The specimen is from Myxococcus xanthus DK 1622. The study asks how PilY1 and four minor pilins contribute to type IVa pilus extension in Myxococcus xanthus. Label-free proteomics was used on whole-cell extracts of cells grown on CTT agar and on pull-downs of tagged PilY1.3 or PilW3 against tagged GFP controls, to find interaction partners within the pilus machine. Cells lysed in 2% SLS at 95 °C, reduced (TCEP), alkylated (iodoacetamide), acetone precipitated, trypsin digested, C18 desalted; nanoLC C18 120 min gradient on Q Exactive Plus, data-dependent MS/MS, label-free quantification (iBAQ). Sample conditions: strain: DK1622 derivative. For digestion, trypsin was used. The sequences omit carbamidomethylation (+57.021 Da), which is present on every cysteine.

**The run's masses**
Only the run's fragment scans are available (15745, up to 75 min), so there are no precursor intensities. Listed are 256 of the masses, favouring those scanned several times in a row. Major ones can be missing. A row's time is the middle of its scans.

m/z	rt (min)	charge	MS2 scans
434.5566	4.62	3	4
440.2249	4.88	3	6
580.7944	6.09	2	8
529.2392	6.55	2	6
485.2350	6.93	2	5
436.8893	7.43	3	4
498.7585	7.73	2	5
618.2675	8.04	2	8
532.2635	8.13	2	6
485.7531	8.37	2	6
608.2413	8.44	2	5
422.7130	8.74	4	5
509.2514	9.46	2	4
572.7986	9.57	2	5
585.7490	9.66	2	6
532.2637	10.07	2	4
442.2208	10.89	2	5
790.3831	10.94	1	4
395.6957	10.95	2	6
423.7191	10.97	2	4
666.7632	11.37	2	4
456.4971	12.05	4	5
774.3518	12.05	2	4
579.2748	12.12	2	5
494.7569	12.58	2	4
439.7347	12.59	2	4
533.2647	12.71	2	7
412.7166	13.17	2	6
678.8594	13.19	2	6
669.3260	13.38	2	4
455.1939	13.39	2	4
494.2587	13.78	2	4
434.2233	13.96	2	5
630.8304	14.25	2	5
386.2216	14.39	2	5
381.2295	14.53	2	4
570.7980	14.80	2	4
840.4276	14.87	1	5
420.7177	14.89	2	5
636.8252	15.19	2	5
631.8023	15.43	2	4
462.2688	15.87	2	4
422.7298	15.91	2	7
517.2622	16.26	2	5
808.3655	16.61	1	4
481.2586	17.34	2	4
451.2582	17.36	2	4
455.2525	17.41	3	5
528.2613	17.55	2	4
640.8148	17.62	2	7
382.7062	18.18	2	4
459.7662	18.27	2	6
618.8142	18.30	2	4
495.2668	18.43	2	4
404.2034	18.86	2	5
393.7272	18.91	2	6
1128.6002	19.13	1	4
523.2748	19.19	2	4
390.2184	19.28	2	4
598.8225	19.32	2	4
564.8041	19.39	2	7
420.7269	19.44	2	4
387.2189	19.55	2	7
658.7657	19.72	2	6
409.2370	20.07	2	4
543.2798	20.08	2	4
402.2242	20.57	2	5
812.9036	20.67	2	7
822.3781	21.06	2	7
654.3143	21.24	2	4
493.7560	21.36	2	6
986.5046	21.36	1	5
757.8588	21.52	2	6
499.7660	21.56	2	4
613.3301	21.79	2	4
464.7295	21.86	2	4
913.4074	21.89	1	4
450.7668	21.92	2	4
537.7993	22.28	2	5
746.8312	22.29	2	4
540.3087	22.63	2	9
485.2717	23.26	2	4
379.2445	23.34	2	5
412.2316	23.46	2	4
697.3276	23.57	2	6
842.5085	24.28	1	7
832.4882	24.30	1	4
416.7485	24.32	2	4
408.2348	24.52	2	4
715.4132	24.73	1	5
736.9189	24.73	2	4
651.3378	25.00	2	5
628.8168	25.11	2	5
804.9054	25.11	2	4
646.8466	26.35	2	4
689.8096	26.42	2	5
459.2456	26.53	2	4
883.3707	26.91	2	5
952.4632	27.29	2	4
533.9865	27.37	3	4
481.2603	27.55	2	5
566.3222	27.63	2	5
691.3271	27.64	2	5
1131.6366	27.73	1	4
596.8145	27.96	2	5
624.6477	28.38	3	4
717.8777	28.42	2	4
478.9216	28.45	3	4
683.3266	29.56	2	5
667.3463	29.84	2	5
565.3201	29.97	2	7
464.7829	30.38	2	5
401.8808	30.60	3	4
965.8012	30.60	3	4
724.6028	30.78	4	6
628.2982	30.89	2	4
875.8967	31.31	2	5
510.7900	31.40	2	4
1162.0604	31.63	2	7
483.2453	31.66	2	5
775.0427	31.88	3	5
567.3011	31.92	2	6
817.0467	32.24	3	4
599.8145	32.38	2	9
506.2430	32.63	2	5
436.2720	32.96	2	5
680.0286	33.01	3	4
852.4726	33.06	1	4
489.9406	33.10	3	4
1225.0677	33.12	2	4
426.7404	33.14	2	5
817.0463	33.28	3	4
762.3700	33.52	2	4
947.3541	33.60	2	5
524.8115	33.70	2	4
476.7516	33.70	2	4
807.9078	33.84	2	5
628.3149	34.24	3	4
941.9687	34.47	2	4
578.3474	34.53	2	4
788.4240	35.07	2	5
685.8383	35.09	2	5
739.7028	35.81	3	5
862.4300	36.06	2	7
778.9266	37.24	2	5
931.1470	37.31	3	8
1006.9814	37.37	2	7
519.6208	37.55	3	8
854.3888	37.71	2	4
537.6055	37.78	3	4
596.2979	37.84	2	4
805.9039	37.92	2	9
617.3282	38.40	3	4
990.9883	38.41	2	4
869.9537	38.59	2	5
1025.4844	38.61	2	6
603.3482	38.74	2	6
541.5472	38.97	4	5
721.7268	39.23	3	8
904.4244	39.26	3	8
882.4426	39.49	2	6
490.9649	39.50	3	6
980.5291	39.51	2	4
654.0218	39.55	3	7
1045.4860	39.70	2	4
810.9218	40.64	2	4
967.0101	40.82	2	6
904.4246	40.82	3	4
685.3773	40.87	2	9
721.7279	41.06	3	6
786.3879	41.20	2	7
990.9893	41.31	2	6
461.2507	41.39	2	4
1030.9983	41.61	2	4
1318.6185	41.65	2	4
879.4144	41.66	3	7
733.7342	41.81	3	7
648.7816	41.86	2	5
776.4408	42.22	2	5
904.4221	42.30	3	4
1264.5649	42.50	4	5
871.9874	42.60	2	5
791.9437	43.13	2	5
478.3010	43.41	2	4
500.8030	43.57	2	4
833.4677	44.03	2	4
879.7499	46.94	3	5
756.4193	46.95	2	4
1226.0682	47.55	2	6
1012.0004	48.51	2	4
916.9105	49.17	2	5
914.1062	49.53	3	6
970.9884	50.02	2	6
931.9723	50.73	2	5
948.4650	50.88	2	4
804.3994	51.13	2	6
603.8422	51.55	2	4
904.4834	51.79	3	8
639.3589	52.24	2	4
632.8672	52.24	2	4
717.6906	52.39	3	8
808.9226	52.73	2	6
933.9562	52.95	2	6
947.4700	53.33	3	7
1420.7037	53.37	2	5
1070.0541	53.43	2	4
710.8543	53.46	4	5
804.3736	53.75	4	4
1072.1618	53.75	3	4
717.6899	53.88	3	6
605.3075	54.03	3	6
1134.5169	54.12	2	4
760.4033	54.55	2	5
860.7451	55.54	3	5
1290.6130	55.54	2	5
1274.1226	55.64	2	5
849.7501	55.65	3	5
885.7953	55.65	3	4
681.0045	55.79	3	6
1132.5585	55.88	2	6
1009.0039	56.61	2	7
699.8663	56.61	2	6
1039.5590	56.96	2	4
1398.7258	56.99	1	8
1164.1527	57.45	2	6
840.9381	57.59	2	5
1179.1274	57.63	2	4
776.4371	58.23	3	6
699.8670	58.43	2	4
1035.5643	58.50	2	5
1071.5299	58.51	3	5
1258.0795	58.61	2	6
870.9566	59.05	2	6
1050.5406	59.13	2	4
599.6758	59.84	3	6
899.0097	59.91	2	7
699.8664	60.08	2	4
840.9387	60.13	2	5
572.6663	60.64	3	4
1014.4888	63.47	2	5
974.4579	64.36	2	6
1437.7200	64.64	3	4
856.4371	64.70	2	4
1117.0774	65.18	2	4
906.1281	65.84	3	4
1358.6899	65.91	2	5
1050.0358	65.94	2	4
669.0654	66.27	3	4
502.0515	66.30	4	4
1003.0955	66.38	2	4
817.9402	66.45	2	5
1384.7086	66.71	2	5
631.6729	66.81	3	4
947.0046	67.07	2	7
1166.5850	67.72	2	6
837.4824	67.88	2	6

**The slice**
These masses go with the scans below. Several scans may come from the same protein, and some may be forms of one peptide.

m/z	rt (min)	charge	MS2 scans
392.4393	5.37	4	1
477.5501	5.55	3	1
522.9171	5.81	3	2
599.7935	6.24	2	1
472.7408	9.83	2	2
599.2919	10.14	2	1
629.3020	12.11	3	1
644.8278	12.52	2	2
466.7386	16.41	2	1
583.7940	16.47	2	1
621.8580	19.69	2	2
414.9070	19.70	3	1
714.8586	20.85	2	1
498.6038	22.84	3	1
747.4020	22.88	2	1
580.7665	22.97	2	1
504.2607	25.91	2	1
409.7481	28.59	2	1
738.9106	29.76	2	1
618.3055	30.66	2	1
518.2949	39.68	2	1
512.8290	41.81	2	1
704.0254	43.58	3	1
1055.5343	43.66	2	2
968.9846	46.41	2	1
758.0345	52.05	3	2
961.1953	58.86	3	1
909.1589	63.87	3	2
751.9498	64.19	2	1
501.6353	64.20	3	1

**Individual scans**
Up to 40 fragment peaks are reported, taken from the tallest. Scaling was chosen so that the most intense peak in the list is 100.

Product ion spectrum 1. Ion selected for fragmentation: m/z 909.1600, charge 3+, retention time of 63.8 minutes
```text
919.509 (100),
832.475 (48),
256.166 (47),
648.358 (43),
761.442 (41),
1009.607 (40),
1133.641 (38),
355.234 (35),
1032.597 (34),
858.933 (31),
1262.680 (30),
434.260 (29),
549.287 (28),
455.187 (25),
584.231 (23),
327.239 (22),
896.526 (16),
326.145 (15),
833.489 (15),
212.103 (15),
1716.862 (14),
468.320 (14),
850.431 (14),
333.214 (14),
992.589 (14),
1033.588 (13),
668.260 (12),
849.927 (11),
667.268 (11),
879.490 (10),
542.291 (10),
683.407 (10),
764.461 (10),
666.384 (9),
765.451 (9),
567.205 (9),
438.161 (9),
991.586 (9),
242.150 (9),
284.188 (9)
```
First choice: LAAVLNTVNLPNNEETLSAIVDTSVK (0.99)
Protein: Arginine N-succinyltransferase (MXAN_6454, Q1CYE6)
Labelled peaks:
  212.103 int PN
  242.150 int AAV
  256.166 b3+
  326.145 int PNN
  327.239 a4+
  333.214 y3+
  355.234 b4+
  434.260 y4+
  455.187 int PNNE
  468.320 b5+
  549.287 y5+
  584.231 int PNNEE
  648.358 y6+
  666.384 b7-NH3+
  683.407 b7+
  761.442 y7+
  764.461 b8-H2O+
  765.451 b8-NH3+
  832.475 y8+
  849.927 y16-H2O++
  850.431 y16-NH3++
  858.933 y16++
  879.490 b9-NH3+
  896.526 b9+
  919.509 y9+
  991.586 b10-H2O+
  992.589 b10-NH3+
  1009.607 b10+
  1032.597 y10+
  1133.641 y11+
  1262.680 y12+
  1716.862 y16+

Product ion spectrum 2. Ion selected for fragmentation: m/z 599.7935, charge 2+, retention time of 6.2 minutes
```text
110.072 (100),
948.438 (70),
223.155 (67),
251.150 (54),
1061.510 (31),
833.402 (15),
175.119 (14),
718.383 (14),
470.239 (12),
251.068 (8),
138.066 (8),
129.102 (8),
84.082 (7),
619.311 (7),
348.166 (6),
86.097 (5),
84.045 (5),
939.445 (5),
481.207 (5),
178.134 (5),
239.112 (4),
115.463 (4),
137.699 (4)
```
First choice: HLDDVQSGTAR (0.99)
Protein: PilZ domain-containing protein (MXAN_5707, Q1D0H8)
Labelled peaks:
  84.045 imm. Q-NH3
  86.097 imm. L/I
  110.072 imm. H
  175.119 y1+
  223.155 a2+
  251.150 b2+
  348.166 b3-H2O+
  481.207 b4+
  619.311 y6+
  718.383 y7+
  833.402 y8+
  948.438 y9+
  1061.510 y10+

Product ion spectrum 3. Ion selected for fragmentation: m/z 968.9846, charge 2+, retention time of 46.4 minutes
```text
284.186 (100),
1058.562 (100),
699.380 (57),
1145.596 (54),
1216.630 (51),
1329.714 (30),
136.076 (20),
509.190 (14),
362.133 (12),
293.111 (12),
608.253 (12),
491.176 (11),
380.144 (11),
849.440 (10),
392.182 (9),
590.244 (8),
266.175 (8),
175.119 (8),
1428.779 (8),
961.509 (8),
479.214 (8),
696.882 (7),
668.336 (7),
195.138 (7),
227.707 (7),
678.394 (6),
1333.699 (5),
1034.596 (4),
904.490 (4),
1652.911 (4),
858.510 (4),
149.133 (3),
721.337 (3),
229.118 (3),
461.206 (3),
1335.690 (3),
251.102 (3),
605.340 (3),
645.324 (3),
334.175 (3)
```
First choice: ESYEVIASPGPEGVTFVR (0.98)
Protein: Uncharacterized protein (MXAN_7004, Q1CWV6)
Labelled peaks:
  136.076 imm. Y
  175.119 y1+
  229.118 int EV
  251.102 int SY
  293.111 int YE
  362.133 b3-H2O+
  380.144 b3+
  392.182 int YEV
  479.214 int SYEV
  491.176 b4-H2O+
  509.190 b4+
  590.244 b5-H2O+
  608.253 b5+
  678.394 y6+
  721.337 b6+
  904.490 y8+
  961.509 y9+
  1058.562 y10+
  1145.596 y11+
  1216.630 y12+
  1329.714 y13+
  1428.779 y14+

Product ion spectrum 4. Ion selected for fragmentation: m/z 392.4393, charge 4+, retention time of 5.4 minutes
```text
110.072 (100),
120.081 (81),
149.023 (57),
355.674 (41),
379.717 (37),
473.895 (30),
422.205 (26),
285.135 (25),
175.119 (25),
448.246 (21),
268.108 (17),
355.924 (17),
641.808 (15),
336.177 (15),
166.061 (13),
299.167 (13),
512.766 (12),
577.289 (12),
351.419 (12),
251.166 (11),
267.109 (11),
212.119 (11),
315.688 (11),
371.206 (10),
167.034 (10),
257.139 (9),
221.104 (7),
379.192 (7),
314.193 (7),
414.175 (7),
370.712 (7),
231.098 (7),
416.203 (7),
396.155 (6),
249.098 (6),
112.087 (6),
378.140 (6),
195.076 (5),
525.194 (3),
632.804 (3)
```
First choice: FHEEEHQEAVRR (0.99)
Protein: Na+/H+ antiporter (MXAN_5112, Q1D257)
Labelled peaks:
  110.072 imm. H
  112.087 imm. R-NH3
  120.081 imm. F
  175.119 y1+
  249.098 int HE-H2O
  251.166 y4++
  257.139 a2+
  267.109 int HE
  285.135 b2+
  299.167 y7+++
  314.193 y2-NH3+
  315.688 y5++
  355.674 y11++++
  355.924 y11++++ isotope
  370.712 y6-H2O++
  371.206 y6-NH3++
  379.717 y6++
  396.155 b6-H2O++
  414.175 b3+
  448.246 y7++
  473.895 y11+++
  512.766 y8++
  525.194 int HEEE
  577.289 y9++
  632.804 y10-H2O++
  641.808 y10++

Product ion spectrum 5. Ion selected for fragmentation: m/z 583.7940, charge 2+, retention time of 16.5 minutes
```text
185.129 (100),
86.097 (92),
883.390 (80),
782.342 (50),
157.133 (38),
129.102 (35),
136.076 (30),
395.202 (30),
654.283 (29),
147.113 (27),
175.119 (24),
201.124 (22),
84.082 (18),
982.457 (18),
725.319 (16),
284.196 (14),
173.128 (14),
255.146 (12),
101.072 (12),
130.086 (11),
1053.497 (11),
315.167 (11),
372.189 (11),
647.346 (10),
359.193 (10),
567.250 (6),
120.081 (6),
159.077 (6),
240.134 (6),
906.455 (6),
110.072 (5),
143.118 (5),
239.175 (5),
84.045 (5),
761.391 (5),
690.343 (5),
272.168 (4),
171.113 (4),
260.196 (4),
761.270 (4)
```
First choice: IAVTGASGDYGR (0.99)
Protein: NAD-dependent epimerase/dehydratase domain-containing protein (MXAN_4027, Q1D567)
Labelled peaks:
  86.097 imm. L/I
  136.076 imm. Y
  143.118 int AV-CO
  157.133 a2+
  159.077 int TG
  171.113 int AV
  173.128 int VT-CO
  175.119 y1+
  185.129 b2+
  201.124 int VT
  284.196 b3+
  395.202 y3+
  567.250 y5+
  654.283 y6+
  725.319 y7+
  782.342 y8+
  883.390 y9+
  982.457 y10+
  1053.497 y11+

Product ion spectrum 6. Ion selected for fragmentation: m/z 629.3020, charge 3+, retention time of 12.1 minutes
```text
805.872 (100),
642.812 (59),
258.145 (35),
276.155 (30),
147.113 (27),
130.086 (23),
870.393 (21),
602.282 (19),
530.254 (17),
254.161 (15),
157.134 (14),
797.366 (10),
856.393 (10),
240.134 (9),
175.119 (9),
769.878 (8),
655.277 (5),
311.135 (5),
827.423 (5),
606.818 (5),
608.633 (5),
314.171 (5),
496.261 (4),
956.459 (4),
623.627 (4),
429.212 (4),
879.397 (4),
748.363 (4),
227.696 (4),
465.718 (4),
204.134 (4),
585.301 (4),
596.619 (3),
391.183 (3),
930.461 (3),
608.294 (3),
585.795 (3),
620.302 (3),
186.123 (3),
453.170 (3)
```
First choice: ALDRLEEEGRDPNDEK (0.90)
Protein: Long-chain-fatty-acid CoA ligase (MXAN_1528, Q1DC43)
Labelled peaks:
  130.086 y1-NH3+
  147.113 y1+
  157.134 a2+
  258.145 y2-H2O+
  276.155 y2+
  391.183 y3+
  465.718 y8++
  585.301 b10++
  602.282 y5+
  623.627 p-NH3+++
  642.812 b11++
  748.363 b13++
  797.366 b14-NH3++
  805.872 b14++
  827.423 b7+
  870.393 b15++
  956.459 b8+

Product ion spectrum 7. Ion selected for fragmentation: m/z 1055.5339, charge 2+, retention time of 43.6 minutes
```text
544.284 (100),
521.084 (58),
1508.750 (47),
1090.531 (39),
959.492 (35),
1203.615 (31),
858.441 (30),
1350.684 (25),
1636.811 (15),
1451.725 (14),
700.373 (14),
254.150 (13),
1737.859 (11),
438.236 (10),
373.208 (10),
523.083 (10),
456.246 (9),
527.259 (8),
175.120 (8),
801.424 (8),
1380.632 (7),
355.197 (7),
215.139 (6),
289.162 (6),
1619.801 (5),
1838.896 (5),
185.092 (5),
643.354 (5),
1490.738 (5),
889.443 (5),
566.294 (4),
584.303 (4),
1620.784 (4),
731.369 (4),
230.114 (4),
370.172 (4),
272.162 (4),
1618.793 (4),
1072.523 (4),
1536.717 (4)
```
First choice: GTITTQGTFLMTGTGVPSANR (0.99)
Protein: Uncharacterized protein (MXAN_4094, Q1D501)
Labelled peaks:
  175.120 y1+
  185.092 int PS
  215.139 int TI
  230.114 int TQ
  254.150 b3-H2O+
  272.162 b3+
  289.162 y2+
  355.197 b4-H2O+
  370.172 int PSAN
  373.208 b4+
  456.246 b5-H2O+
  527.259 y5-NH3+
  544.284 y5+
  584.303 b6-H2O+
  643.354 y6+
  700.373 y7+
  801.424 y8+
  858.441 y9+
  889.443 b9-H2O+
  959.492 y10+
  1072.523 y11-H2O+
  1090.531 y11+
  1203.615 y12+
  1350.684 y13+
  1451.725 y14+
  1490.738 y15-H2O+
  1508.750 y15+
  1618.793 y16-H2O+
  1619.801 y16-H2O+ isotope
  1636.811 y16+
  1737.859 y17+
  1838.896 y18+

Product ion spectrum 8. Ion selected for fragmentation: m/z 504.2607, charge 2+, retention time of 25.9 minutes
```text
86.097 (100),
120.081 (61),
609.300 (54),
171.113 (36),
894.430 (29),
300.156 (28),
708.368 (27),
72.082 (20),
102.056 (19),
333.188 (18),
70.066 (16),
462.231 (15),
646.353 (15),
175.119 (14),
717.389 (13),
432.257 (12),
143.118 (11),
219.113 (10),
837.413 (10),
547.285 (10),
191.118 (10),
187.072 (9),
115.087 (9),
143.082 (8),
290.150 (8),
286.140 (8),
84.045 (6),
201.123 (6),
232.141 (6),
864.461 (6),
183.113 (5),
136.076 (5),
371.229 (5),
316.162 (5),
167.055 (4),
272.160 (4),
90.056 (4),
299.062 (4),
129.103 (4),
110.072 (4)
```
First choice: LGEVFETGR (0.99)
Protein: Long-chain-fatty-acid CoA ligase (MXAN_1528, Q1DC43)
Labelled peaks:
  72.082 imm. V
  84.045 imm. E-H2O
  86.097 imm. L/I
  102.056 imm. E
  120.081 imm. F
  143.118 a2+
  171.113 b2+
  175.119 y1+
  187.072 int GE
  232.141 y2+
  272.160 a3+
  286.140 int GEV
  300.156 b3+
  316.162 y3-NH3+
  333.188 y3+
  462.231 y4+
  609.300 y5+
  708.368 y6+
  837.413 y7+
  894.430 y8+

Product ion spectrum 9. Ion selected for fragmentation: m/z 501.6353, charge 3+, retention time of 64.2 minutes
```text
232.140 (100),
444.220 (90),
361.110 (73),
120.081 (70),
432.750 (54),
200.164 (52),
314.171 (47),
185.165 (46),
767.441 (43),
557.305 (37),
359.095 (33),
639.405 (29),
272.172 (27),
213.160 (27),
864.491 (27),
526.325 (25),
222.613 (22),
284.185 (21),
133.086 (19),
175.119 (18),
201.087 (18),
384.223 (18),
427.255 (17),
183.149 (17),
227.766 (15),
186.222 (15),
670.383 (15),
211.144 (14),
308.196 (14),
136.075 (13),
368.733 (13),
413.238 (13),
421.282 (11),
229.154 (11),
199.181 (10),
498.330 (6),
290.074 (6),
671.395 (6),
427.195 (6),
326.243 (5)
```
First choice: VLAELLPPLLPDGR (0.99)
Protein: Arginine N-succinyltransferase (MXAN_6454, Q1CYE6)
Labelled peaks:
  175.119 y1+
  183.149 int LP-CO
  185.165 a2+
  201.087 int AE
  211.144 int LP
  213.160 b2+
  222.613 y4++
  232.140 y2+
  308.196 int LPP
  314.171 int LAE
  384.223 y7++
  413.238 b4+
  421.282 int LLPP
  427.195 y4-NH3+
  427.255 int LAEL
  432.750 y8++
  444.220 y4+
  498.330 a5+
  526.325 b5+
  557.305 y5+
  639.405 b6+
  670.383 y6+
  767.441 y7+
  864.491 y8+

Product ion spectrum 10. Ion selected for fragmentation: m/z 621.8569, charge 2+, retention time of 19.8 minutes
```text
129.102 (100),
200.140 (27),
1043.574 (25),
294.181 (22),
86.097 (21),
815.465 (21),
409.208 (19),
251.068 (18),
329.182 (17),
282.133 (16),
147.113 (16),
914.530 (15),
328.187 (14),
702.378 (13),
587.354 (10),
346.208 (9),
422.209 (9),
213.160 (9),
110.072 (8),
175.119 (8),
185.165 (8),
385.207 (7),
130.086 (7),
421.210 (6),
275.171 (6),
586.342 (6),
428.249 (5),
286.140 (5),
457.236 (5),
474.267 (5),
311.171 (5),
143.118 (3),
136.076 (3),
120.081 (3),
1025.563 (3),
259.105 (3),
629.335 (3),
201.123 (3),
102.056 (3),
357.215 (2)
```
First choice: AKEVLDIQAGAK (0.99)
Protein: Arginine N-succinyltransferase (MXAN_6454, Q1CYE6)
Labelled peaks:
  86.097 imm. L/I
  102.056 imm. E
  129.102 y1-H2O+
  130.086 y1-NH3+
  147.113 y1+
  185.165 int VL-CO
  200.140 b2+
  201.123 y2-NH3+
  213.160 int VL
  275.171 y3+
  294.181 y6++
  311.171 b3-H2O+
  328.187 int VLD
  329.182 b3+
  346.208 y4+
  357.215 int KEV
  428.249 b4+
  457.236 y5-NH3+
  474.267 y5+
  586.342 y11++
  587.354 y6+
  702.378 y7+
  815.465 y8+
  914.530 y9+
  1025.563 b10+
  1043.574 y10+

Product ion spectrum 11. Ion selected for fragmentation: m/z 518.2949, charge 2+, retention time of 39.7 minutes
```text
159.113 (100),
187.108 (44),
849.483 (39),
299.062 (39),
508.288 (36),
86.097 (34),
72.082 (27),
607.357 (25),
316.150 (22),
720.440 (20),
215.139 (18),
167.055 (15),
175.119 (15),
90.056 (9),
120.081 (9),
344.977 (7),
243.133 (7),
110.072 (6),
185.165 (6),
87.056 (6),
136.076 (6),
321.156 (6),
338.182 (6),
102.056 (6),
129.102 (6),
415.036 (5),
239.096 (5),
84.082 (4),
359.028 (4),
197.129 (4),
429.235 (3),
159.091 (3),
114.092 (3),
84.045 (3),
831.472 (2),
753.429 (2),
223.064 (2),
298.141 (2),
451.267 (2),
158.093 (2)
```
First choice: SVELVGLYR (0.99)
Protein: Long-chain-fatty-acid CoA ligase (MXAN_1528, Q1DC43)
Labelled peaks:
  72.082 imm. V
  84.045 imm. E-H2O
  86.097 imm. L/I
  102.056 imm. E
  136.076 imm. Y
  158.093 y1-NH3+
  159.113 a2+
  175.119 y1+
  187.108 b2+
  215.139 int EL-CO
  243.133 int EL
  298.141 b3-H2O+
  316.150 b3+
  321.156 y2-NH3+
  338.182 y2+
  429.235 b4+
  451.267 y3+
  508.288 y4+
  607.357 y5+
  720.440 y6+
  831.472 y7-H2O+
  849.483 y7+

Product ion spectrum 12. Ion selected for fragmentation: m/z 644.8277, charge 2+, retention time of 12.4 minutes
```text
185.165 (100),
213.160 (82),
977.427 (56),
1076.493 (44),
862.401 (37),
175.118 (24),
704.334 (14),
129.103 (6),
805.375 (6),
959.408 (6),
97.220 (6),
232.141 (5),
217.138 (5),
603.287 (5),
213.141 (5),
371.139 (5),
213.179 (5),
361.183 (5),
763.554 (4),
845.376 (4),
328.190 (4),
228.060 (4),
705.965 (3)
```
First choice: VLVDGTTNQEGR (0.98)
Protein: Lipoprotein (MXAN_2277, Q1DA25)
Labelled peaks:
  175.118 y1+
  185.165 a2+
  213.160 b2+
  232.141 y2+
  361.183 y3+
  603.287 y5+
  704.334 y6+
  805.375 y7+
  845.376 y8-NH3+
  862.401 y8+
  959.408 y9-H2O+
  977.427 y9+
  1076.493 y10+

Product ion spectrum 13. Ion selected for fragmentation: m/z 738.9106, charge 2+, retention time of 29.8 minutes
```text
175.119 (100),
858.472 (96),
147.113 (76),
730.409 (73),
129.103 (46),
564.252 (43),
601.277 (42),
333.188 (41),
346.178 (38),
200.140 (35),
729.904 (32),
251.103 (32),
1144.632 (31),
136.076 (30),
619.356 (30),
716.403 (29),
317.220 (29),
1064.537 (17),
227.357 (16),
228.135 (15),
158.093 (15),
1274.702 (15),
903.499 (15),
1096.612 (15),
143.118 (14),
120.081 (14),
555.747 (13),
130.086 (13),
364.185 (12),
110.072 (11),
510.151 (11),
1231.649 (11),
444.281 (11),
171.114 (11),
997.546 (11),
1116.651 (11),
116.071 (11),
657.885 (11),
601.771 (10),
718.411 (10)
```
First choice: YSIVRPSIVESAR (0.99)
Protein: Long-chain-fatty-acid CoA ligase (MXAN_1528, Q1DC43)
Labelled peaks:
  136.076 imm. Y
  158.093 y1-NH3+
  175.119 y1+
  251.103 b2+
  333.188 y3+
  346.178 b3-H2O+
  364.185 b3+
  619.356 b5+
  716.403 b6+
  729.904 p-H2O++
  730.409 p-NH3++
  858.472 y8+
  997.546 y9-NH3+
  1096.612 y10-NH3+
  1144.632 b10+
  1231.649 b11+

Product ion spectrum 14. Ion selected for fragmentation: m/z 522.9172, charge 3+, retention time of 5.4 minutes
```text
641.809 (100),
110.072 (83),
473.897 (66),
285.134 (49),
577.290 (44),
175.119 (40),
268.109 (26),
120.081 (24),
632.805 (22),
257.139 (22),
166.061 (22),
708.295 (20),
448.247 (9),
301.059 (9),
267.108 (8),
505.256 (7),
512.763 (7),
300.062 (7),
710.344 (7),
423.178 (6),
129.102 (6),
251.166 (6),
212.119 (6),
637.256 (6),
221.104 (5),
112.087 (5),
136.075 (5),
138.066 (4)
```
Same neutral mass as scan 4, at another charge and at about the same time. The peaks in common include scan 4's b2+, y1+, y4++, y7++, y8++, y9++, y10++ and y11+++.
First choice: FHEEEHQEAVRR (0.99)
Protein: Na+/H+ antiporter (MXAN_5112, Q1D257)
Labelled peaks:
  110.072 imm. H
  112.087 imm. R-NH3
  120.081 imm. F
  175.119 y1+
  251.166 y4++
  257.139 a2+
  267.108 int HE
  285.134 b2+
  448.247 y7++
  473.897 y11+++
  512.763 y8++
  577.290 y9++
  632.805 y10-H2O++
  641.809 y10++
  710.344 y11++

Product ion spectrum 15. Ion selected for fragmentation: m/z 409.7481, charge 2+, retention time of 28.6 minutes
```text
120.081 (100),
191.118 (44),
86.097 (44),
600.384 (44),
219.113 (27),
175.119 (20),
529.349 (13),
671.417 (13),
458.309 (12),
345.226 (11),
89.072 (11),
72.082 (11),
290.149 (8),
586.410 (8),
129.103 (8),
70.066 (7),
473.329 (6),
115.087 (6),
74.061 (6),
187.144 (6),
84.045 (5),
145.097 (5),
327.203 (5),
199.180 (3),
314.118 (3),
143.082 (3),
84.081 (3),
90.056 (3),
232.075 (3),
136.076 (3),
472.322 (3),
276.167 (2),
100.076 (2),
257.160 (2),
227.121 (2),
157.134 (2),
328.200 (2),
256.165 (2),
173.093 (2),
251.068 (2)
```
First choice: FAAALAVR (0.99)
Protein: Long-chain-fatty-acid CoA ligase (MXAN_1528, Q1DC43)
Labelled peaks:
  72.082 imm. V
  86.097 imm. L/I
  115.087 int AA-CO
  120.081 imm. F
  143.082 int AA
  175.119 y1+
  191.118 a2+
  219.113 b2+
  256.165 int AAL
  257.160 y2-NH3+
  290.149 b3+
  327.203 int AAAL
  328.200 y3-NH3+
  345.226 y3+
  458.309 y4+
  529.349 y5+
  600.384 y6+
  671.417 y7+

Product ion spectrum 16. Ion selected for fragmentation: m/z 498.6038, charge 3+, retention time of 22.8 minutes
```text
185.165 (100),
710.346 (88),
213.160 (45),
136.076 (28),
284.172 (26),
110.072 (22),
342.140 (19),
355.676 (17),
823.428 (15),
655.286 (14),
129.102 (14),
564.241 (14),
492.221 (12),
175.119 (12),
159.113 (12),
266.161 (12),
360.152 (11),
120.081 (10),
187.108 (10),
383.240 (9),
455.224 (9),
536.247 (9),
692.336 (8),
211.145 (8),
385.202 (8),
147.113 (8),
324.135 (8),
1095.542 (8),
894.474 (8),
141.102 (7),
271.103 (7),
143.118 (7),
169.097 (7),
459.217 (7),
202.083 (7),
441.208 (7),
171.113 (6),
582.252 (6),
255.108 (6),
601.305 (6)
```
First choice: VIVSGGSALPDDVHK (0.99)
Protein: Long-chain-fatty-acid CoA ligase (MXAN_1528, Q1DC43)
Labelled peaks:
  110.072 imm. H
  129.102 y1-H2O+
  147.113 y1+
  159.113 int VS-CO
  169.097 int VS-H2O
  185.165 a2+
  187.108 int VS
  202.083 int SGG
  211.145 int LP
  213.160 b2+
  266.161 y2-H2O+
  284.172 y2+
  355.676 y6++
  383.240 y3+
  564.241 int PDDVH
  692.336 y6-H2O+
  710.346 y6+
  823.428 y7+
  894.474 y8+
  1095.542 y11+

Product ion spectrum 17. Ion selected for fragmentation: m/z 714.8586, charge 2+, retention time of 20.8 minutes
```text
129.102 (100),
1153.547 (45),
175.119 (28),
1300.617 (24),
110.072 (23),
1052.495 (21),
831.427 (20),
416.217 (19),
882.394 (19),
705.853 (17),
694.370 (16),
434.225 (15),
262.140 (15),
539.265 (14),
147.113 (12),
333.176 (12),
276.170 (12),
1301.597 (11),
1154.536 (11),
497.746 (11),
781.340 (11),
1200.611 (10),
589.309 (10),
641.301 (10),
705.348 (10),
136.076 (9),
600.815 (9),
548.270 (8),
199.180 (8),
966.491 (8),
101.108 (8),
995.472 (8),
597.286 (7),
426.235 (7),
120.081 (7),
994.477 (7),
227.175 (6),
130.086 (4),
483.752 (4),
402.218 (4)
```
First choice: KFTGLTYQEADR (0.99)
Protein: Arginine N-succinyltransferase (MXAN_6454, Q1CYE6)
Labelled peaks:
  101.108 a1+
  120.081 imm. F
  136.076 imm. Y
  175.119 y1+
  276.170 b2+
  705.853 p-H2O++
  781.340 y6+
  882.394 y7+
  995.472 y8+
  1052.495 y9+
  1153.547 y10+
  1300.617 y11+
Likely interfering peptide: RFNYLHYTADK (2+, m/z 714.36): y1+ 147.113, y2+ 262.140, y3+ 333.176, y4+ 434.225, y5+ 597.286, b5+ 694.370, b6+ 831.427

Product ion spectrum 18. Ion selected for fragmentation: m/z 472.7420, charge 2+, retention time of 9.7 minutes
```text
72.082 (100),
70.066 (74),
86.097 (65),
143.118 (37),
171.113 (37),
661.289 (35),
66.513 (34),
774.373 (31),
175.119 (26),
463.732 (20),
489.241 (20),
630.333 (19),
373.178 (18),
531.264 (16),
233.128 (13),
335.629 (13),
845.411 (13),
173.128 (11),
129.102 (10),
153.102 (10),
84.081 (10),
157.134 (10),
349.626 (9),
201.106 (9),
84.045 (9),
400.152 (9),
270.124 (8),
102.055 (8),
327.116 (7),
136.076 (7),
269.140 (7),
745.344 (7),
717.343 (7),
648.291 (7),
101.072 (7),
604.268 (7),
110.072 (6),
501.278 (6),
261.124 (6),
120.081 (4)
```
First choice: VALGDQGER (0.99)
Protein: Long-chain-fatty-acid CoA ligase (MXAN_1528, Q1DC43)
Labelled peaks:
  72.082 imm. V
  84.045 imm. E-H2O
  86.097 imm. L/I
  101.072 imm. Q
  102.055 imm. E
  143.118 a2+
  153.102 b2-H2O+
  171.113 b2+
  175.119 y1+
  489.241 y4+
  604.268 y5+
  661.289 y6+
  774.373 y7+
  845.411 y8+

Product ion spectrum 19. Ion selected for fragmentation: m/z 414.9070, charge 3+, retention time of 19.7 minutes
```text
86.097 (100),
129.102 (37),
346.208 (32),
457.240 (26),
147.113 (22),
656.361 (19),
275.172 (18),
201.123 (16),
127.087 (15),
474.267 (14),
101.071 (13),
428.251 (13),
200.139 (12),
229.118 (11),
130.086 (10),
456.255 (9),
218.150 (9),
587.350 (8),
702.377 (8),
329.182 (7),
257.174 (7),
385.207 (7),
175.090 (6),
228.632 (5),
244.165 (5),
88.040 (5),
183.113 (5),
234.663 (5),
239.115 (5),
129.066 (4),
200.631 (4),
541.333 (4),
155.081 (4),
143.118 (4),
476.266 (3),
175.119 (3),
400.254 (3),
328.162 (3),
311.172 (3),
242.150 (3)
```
The same neutral mass as scan 10, at another charge and at about the same time. Recurring here: scan 10's b3+, b4+, y1+, y3+, y4+, y5+, y6+ and y7+.
First choice: AKEVLDIQAGAK (0.99)
Protein: Arginine N-succinyltransferase (MXAN_6454, Q1CYE6)
Labelled peaks:
  86.097 imm. L/I
  88.040 imm. D
  101.071 imm. Q
  129.066 int AG
  129.102 y1-H2O+
  130.086 y1-NH3+
  147.113 y1+
  183.113 b2-NH3+
  200.139 b2+
  201.123 y2-NH3+
  218.150 y2+
  229.118 int EV
  242.150 int IQ
  275.172 y3+
  311.172 b3-H2O+
  328.162 int QAGA
  329.182 b3+
  346.208 y4+
  400.254 a4+
  428.251 b4+
  457.240 y5-NH3+
  474.267 y5+
  476.266 b9-NH3++
  541.333 b5+
  587.350 y6+
  656.361 b6+
  702.377 y7+

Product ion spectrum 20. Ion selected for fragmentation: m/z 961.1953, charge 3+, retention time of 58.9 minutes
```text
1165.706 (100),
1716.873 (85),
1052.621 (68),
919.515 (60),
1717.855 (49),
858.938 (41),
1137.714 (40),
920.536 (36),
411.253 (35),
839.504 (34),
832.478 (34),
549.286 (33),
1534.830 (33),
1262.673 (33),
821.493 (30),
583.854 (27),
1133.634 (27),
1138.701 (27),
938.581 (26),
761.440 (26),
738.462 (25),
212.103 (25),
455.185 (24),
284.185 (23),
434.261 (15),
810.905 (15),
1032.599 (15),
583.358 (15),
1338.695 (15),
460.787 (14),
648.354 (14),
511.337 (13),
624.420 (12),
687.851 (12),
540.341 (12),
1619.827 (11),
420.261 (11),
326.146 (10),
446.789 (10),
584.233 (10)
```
Against scan 1, this peptide measures about 156.11 Da heavier. The peaks in common include scan 1's y7+, y8+, y9+, y10+, y11+, y12+, y16+ and y16++. Moved by the same mass: scan 1's b4+ to 511.337 (b5+ here), b5+ to 624.420 (b6+ here), b7+ to 839.504 (b8+ here), b9+ to 1052.621 (b10+ here), b10+ to 1165.706 (b11+ here).
First choice: RLAAVLNTVNLPNNEETLSAIVDTSVK (0.99)
Protein: Arginine N-succinyltransferase (MXAN_6454, Q1CYE6)
Labelled peaks:
  212.103 int PN
  326.146 int PNN
  411.253 b8-H2O++
  420.261 b8++
  434.261 y4+
  460.787 b9-H2O++
  511.337 b5+
  549.286 y5+
  583.358 b11++
  584.233 int PNNEE
  624.420 b6+
  648.354 y6+
  687.851 y13-NH3++
  738.462 b7+
  761.440 y7+
  821.493 b8-H2O+
  832.478 y8+
  839.504 b8+
  858.938 y16++
  919.515 y9+
  938.581 b9+
  1032.599 y10+
  1052.621 b10+
  1133.634 y11+
  1137.714 a11+
  1165.706 b11+
  1262.673 y12+
  1619.827 y15+
  1716.873 y16+

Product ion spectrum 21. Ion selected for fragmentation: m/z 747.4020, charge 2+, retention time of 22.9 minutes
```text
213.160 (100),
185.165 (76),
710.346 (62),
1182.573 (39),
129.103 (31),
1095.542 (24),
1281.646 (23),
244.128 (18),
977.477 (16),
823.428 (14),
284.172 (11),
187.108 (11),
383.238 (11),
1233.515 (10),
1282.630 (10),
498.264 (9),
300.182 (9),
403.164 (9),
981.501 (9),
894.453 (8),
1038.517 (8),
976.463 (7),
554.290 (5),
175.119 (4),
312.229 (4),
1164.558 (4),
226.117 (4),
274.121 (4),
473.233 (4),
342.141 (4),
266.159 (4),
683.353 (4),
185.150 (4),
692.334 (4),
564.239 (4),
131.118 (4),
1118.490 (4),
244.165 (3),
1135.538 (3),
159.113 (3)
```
The same neutral mass as scan 16, at another charge and at about the same time. Shared peaks include scan 16's b2+, y2+, y3+, y6+, y7+, y8+ and y11+.
First choice: VIVSGGSALPDDVHK (0.99)
Protein: Long-chain-fatty-acid CoA ligase (MXAN_1528, Q1DC43)
Labelled peaks:
  129.103 y1-H2O+
  159.113 int VS-CO
  185.165 a2+
  187.108 int VS
  213.160 b2+
  226.117 int VSG-H2O
  244.128 int VSG
  266.159 y2-H2O+
  284.172 y2+
  312.229 b3+
  383.238 y3+
  498.264 y4+
  564.239 int PDDVH
  692.334 y6-H2O+
  710.346 y6+
  823.428 y7+
  894.453 y8+
  981.501 y9+
  1038.517 y10+
  1095.542 y11+
  1164.558 y12-H2O+
  1182.573 y12+
  1281.646 y13+

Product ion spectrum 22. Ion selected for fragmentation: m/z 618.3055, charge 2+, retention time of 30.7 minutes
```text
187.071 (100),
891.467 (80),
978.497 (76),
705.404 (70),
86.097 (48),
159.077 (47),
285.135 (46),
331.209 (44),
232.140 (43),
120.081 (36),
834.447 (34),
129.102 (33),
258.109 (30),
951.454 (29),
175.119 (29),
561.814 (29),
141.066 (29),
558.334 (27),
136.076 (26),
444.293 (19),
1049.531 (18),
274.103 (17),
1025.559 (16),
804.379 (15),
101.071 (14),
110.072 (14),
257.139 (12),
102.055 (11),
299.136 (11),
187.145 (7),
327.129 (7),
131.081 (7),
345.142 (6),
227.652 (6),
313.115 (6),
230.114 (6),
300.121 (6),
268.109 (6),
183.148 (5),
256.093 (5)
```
First choice: ADASGEFNIVGR (0.99)
Protein: NAD-dependent epimerase/dehydratase domain-containing protein (MXAN_4027, Q1D567)
Labelled peaks:
  86.097 imm. L/I
  102.055 imm. E
  120.081 imm. F
  159.077 a2+
  175.119 y1+
  187.071 b2+
  230.114 a3+
  232.140 y2+
  256.093 int DAS-H2O
  258.109 b3+
  274.103 int DAS
  327.129 b4-H2O+
  331.209 y3+
  345.142 b4+
  444.293 y4+
  558.334 y5+
  705.404 y6+
  834.447 y7+
  891.467 y8+
  978.497 y9+
  1049.531 y10+

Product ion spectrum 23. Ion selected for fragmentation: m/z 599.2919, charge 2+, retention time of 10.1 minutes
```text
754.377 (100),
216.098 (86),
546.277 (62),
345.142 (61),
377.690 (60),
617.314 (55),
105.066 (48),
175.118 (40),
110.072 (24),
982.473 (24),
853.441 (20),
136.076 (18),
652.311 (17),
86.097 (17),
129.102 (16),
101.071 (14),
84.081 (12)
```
First choice: SQEVHAGQWR (0.99)
Protein: D-3-phosphoglycerate dehydrogenase (serA, Q1CYP3)
Labelled peaks:
  101.071 imm. Q
  110.072 imm. H
  175.118 y1+
  216.098 b2+
  345.142 b3+
  377.690 y6++
  546.277 y4+
  617.314 y5+
  754.377 y6+
  853.441 y7+

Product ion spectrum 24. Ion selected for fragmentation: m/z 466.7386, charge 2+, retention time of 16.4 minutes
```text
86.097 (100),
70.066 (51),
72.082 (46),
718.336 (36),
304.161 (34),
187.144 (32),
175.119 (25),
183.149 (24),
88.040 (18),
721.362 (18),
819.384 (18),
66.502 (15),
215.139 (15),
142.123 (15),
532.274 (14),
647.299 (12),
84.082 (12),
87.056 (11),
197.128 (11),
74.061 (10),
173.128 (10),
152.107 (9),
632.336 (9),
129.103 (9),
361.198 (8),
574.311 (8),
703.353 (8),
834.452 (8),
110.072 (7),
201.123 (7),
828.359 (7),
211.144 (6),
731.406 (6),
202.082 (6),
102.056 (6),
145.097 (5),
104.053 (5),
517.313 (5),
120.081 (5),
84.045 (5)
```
First choice: LTADLDER (0.99)
Protein: Na+/H+ antiporter (MXAN_5112, Q1D257)
Labelled peaks:
  74.061 imm. T
  84.045 imm. E-H2O
  86.097 imm. L/I
  88.040 imm. D
  102.056 imm. E
  175.119 y1+
  187.144 a2+
  197.128 b2-H2O+
  215.139 b2+
  304.161 y2+
  532.274 y4+
  647.299 y5+
  718.336 y6+
  819.384 y7+

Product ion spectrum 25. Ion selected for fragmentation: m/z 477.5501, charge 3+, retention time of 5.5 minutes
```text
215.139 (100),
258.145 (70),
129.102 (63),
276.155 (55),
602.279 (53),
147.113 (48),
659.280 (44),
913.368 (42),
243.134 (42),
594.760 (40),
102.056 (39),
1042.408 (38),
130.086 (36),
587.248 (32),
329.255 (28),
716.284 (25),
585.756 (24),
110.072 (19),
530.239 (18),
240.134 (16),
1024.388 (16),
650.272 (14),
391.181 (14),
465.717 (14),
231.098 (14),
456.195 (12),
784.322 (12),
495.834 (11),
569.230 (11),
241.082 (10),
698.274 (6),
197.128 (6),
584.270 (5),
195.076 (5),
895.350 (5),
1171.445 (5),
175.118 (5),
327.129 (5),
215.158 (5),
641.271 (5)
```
Compared with scan 6, the neutral mass is about 455.26 Da lighter. The peaks in common include scan 6's y1+, y2+, y3+, y5+ and y8++.
First choice: LEEEGRDPNDEK (0.99)
Protein: Long-chain-fatty-acid CoA ligase (MXAN_1528, Q1DC43)
Labelled peaks:
  102.056 imm. E
  129.102 y1-H2O+
  130.086 y1-NH3+
  147.113 y1+
  215.139 a2+
  243.134 b2+
  258.145 y2-H2O+
  276.155 y2+
  327.129 int DPN
  391.181 y3+
  465.717 y8++
  530.239 y9++
  584.270 y5-H2O+
  585.756 y10-H2O++
  594.760 y10++
  602.279 y5+
  650.272 y11-H2O++
  659.280 y11++

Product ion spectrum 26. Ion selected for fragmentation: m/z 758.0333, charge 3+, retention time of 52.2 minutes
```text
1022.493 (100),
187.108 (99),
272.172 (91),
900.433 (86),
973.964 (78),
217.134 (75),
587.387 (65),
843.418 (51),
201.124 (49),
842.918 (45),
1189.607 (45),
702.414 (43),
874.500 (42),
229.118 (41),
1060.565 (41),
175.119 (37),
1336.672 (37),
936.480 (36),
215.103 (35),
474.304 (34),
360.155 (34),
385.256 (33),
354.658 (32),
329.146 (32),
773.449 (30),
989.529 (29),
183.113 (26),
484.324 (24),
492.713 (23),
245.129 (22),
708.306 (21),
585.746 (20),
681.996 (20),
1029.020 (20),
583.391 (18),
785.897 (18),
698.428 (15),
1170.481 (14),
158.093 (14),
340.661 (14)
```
First choice: IDPFDGGPHFEADTADISLVR (0.99)
Protein: Arginine N-succinyltransferase (MXAN_6454, Q1CYE6)
Labelled peaks:
  158.093 y1-NH3+
  175.119 y1+
  201.124 a2+
  217.134 int PF-CO
  229.118 b2+
  245.129 int PF
  360.155 int DPF
  474.304 y4+
  587.387 y5+
  681.996 y19+++
  702.414 y6+
  773.449 y7+
  785.897 y14++
  842.918 y16++
  843.418 y16++ isotope
  874.500 y8+
  900.433 y17++
  973.964 y18++
  989.529 y9+
  1022.493 y19++
  1060.565 y10+
  1189.607 y11+
  1336.672 y12+

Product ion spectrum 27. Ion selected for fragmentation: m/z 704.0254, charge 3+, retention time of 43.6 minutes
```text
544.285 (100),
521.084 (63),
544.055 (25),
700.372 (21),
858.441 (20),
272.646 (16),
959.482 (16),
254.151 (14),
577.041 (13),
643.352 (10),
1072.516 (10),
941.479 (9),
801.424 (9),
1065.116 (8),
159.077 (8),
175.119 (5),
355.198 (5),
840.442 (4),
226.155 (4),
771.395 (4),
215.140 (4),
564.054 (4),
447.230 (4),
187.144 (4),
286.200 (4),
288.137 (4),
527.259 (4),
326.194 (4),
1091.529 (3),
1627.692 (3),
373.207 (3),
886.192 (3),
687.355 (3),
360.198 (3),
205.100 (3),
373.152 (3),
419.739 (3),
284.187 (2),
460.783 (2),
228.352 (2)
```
Same neutral mass as scan 7, at another charge and at about the same time. Shared peaks include scan 7's b4+, y1+, y5+, y6+, y7+, y8+, y9+ and y10+.
First choice: GTITTQGTFLMTGTGVPSANR (0.99)
Protein: Uncharacterized protein (MXAN_4094, Q1D501)
Labelled peaks:
  159.077 b2+
  175.119 y1+
  187.144 int TI-CO
  215.140 int TI
  254.151 b3-H2O+
  272.646 y5++
  355.198 b4-H2O+
  360.198 y3+
  373.207 b4+
  447.230 y4+
  527.259 y5-NH3+
  544.285 y5+
  643.352 y6+
  700.372 y7+
  801.424 y8+
  840.442 y9-H2O+
  858.441 y9+
  941.479 y10-H2O+
  959.482 y10+
  1072.516 y11-H2O+

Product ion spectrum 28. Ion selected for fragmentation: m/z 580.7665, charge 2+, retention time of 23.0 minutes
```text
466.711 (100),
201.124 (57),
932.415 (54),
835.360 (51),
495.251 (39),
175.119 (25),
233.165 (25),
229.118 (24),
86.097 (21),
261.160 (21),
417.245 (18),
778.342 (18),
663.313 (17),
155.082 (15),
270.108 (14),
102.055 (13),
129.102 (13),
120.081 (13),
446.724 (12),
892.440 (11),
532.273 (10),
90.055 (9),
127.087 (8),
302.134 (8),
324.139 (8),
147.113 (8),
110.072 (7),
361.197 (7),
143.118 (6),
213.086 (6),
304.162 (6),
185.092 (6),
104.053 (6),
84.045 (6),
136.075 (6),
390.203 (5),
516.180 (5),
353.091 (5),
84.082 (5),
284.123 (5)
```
First choice: VEPGDMDLER (0.99)
Protein: Membrane protein (MXAN_1583, Q1DBY8)
Labelled peaks:
  84.045 imm. E-H2O
  86.097 imm. L/I
  102.055 imm. E
  104.053 imm. M
  127.087 int PG-CO
  155.082 int PG
  175.119 y1+
  201.124 a2+
  229.118 b2+
  270.108 int PGD
  284.123 int EPG
  304.162 y2+
  417.245 y3+
  466.711 y8++
  516.180 int PGDMD
  532.273 y4+
  663.313 y5+
  778.342 y6+
  835.360 y7+
  932.415 y8+

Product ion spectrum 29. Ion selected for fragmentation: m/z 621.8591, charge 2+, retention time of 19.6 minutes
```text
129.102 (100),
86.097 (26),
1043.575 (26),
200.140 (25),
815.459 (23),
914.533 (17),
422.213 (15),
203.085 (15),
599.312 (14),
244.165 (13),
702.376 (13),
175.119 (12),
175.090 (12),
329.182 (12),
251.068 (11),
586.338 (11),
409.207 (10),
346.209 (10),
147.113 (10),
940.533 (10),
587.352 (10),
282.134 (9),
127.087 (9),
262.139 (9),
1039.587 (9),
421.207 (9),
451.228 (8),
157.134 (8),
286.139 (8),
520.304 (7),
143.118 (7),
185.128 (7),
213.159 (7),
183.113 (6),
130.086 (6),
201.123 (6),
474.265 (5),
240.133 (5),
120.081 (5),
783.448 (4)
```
The same precursor as scan 10 and at about the same time. Recurring here: scan 10's y4+, y5+, y6+, y7+, y8+, y9+, y10+ and y11++.
First choice: AKEVLDIQAGAK (0.99)
Protein: Arginine N-succinyltransferase (MXAN_6454, Q1CYE6)
Labelled peaks:
  86.097 imm. L/I
  129.102 y1-H2O+
  130.086 y1-NH3+
  147.113 y1+
  183.113 b2-NH3+
  200.140 b2+
  201.123 y2-NH3+
  329.182 b3+
  346.209 y4+
  474.265 y5+
  586.338 y11++
  587.352 y6+
  702.376 y7+
  815.459 y8+
  914.533 y9+
  1043.575 y10+

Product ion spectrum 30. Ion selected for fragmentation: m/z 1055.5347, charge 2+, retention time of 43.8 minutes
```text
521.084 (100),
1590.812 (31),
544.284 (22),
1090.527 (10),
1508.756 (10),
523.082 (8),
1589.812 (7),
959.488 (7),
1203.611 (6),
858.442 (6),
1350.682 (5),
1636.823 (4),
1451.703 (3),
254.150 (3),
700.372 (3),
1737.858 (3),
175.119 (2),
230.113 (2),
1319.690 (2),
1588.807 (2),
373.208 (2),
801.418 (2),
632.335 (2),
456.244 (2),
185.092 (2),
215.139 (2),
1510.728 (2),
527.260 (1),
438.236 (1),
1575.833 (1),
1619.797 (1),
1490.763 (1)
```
The same neutral mass as scan 27, at another charge and at about the same time. The peaks in common include scan 27's b4+, y1+, y5+, y7+, y8+, y9+ and y10+.
First choice: GTITTQGTFLMTGTGVPSANR (0.99)
Protein: Uncharacterized protein (MXAN_4094, Q1D501)
Labelled peaks:
  175.119 y1+
  254.150 b3-H2O+
  373.208 b4+
  456.244 b5-H2O+
  527.260 y5-NH3+
  544.284 y5+
  700.372 y7+
  801.418 y8+
  858.442 y9+
  959.488 y10+
  1090.527 y11+
  1203.611 y12+
  1350.682 y13+
  1508.756 y15+
  1619.797 y16-NH3+
  1636.823 y16+
  1737.858 y17+

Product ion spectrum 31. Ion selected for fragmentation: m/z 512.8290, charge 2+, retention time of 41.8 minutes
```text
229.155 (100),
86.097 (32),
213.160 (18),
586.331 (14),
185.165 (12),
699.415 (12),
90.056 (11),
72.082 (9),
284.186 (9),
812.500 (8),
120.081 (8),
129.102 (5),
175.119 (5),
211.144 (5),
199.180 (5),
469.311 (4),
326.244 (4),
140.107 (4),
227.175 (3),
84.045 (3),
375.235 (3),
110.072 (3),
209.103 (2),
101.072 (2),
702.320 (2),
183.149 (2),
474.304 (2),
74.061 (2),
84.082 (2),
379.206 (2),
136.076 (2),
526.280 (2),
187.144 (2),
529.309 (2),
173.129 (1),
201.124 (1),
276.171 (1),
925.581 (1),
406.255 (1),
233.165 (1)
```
First choice: VLILGSGPIR (0.99)
Protein: Carbamoyl phosphate synthase large chain (carB, Q1D6Y8)
Labelled peaks:
  72.082 imm. V
  86.097 imm. L/I
  175.119 y1+
  185.165 a2+
  213.160 b2+
  326.244 b3+
  529.309 y5+
  586.331 y6+
  699.415 y7+
  812.500 y8+
  925.581 y9+
Likely interfering peptide: HAGIFATIFKGSQSQVTVR (4+, m/z 512.53): b2+ 209.103, y3+ 375.235, b4+ 379.206, y4+ 474.304, b5+ 526.280

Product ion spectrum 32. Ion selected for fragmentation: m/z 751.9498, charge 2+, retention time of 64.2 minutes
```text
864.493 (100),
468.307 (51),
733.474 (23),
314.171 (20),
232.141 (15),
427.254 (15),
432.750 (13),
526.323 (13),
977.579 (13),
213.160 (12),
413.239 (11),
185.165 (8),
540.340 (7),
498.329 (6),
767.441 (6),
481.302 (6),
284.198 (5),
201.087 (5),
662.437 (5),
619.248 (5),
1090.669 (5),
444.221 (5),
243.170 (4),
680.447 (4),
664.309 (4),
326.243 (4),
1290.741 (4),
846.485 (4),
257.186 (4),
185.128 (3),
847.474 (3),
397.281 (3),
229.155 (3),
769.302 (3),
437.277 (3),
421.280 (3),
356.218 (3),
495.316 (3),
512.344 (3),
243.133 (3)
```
The same neutral mass as scan 9, at another charge and at about the same time. Shared peaks include that scan's b2+, b4+, b5+, y2+, y4+, y7+, y8+ and y8++.
First choice: VLAELLPPLLPDGR (0.99)
Protein: Arginine N-succinyltransferase (MXAN_6454, Q1CYE6)
Labelled peaks:
  185.128 int LA
  185.165 a2+
  201.087 int AE
  213.160 b2+
  232.141 y2+
  243.133 int EL
  284.198 b3+
  314.171 int LAE
  356.218 int ELL
  413.239 b4+
  421.280 int LLPP
  427.254 int LAEL
  432.750 y8++
  444.221 y4+
  498.329 a5+
  526.323 b5+
  767.441 y7+
  846.485 y8-H2O+
  847.474 y8-NH3+
  864.493 y8+
  977.579 y9+
  1090.669 y10+
  1290.741 y12+

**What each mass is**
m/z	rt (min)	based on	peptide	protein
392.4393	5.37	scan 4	FHEEEHQEAVRR	Na+/H+ antiporter (Q1D257)
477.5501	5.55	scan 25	LEEEGRDPNDEK	Long-chain-fatty-acid CoA ligase (Q1DC43)
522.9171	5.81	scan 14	FHEEEHQEAVRR	Na+/H+ antiporter (Q1D257)
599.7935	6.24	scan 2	HLDDVQSGTAR	PilZ domain-containing protein (Q1D0H8)
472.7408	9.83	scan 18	VALGDQGER	Long-chain-fatty-acid CoA ligase (Q1DC43)
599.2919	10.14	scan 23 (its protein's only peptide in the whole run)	SQEVHAGQWR	serA (rests on one peptide)
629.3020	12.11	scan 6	ALDRLEEEGRDPNDEK	Long-chain-fatty-acid CoA ligase (Q1DC43)
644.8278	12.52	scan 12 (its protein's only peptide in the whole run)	VLVDGTTNQEGR	Lipoprotein (Q1DA25) (rests on one peptide)
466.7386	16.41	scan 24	LTADLDER	Na+/H+ antiporter (Q1D257)
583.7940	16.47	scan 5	IAVTGASGDYGR	NAD-dependent epimerase/dehydratase domain-containing protein (Q1D567)
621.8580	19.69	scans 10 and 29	AKEVLDIQAGAK	Arginine N-succinyltransferase (Q1CYE6)
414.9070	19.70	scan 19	AKEVLDIQAGAK	Arginine N-succinyltransferase (Q1CYE6)
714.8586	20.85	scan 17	KFTGLTYQEADR	Arginine N-succinyltransferase (Q1CYE6)
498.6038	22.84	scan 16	VIVSGGSALPDDVHK	Long-chain-fatty-acid CoA ligase (Q1DC43)
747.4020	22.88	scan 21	VIVSGGSALPDDVHK	Long-chain-fatty-acid CoA ligase (Q1DC43)
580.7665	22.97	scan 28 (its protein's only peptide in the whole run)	VEPGDMDLER	Membrane protein (Q1DBY8) (rests on one peptide)
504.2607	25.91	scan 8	LGEVFETGR	Long-chain-fatty-acid CoA ligase (Q1DC43)
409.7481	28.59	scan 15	FAAALAVR	Long-chain-fatty-acid CoA ligase (Q1DC43)
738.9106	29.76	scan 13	YSIVRPSIVESAR	Long-chain-fatty-acid CoA ligase (Q1DC43)
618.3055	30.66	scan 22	ADASGEFNIVGR	NAD-dependent epimerase/dehydratase domain-containing protein (Q1D567)
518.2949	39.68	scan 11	SVELVGLYR	Long-chain-fatty-acid CoA ligase (Q1DC43)
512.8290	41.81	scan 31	VLILGSGPIR	carB
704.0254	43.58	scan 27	GTITTQGTFLMTGTGVPSANR	Uncharacterized protein (Q1D501)
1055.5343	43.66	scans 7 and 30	GTITTQGTFLMTGTGVPSANR	Uncharacterized protein (Q1D501)
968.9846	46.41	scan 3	ESYEVIASPGPEGVTFVR	Uncharacterized protein (Q1CWV6)
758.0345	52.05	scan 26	IDPFDGGPHFEADTADISLVR	Arginine N-succinyltransferase (Q1CYE6)
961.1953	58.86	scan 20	RLAAVLNTVNLPNNEETLSAIVDTSVK	Arginine N-succinyltransferase (Q1CYE6)
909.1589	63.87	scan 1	LAAVLNTVNLPNNEETLSAIVDTSVK	Arginine N-succinyltransferase (Q1CYE6)
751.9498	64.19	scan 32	VLAELLPPLLPDGR	Arginine N-succinyltransferase (Q1CYE6)
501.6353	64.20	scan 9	VLAELLPPLLPDGR	Arginine N-succinyltransferase (Q1CYE6)

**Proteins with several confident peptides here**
- Scans 1, 9, 10, 17, 19, 20, 26, 29 and 32: 6 peptides of Arginine N-succinyltransferase (MXAN_6454, Q1CYE6). These scans cover residues 17-43, 161-174, 184-195, 251-271 and 323-334 of its 341 residues.
- Scans 4, 14 and 24: 2 peptides of Na+/H+ antiporter (MXAN_5112, Q1D257). These scans cover residues 466-477 and 503-510 of its 536 residues.
- Scans 5 and 22: 2 peptides of NAD-dependent epimerase/dehydratase domain-containing protein (MXAN_4027, Q1D567). These scans cover residues 13-24 and 229-240 of its 320 residues.
- Scans 6, 8, 11, 13, 15, 16, 18, 21 and 25: 8 peptides of Long-chain-fatty-acid CoA ligase (MXAN_1528, Q1DC43). These scans cover residues 147-154, 229-244, 298-310, 389-397, 797-805, 874-888 and 1282-1290 of its 1470 residues.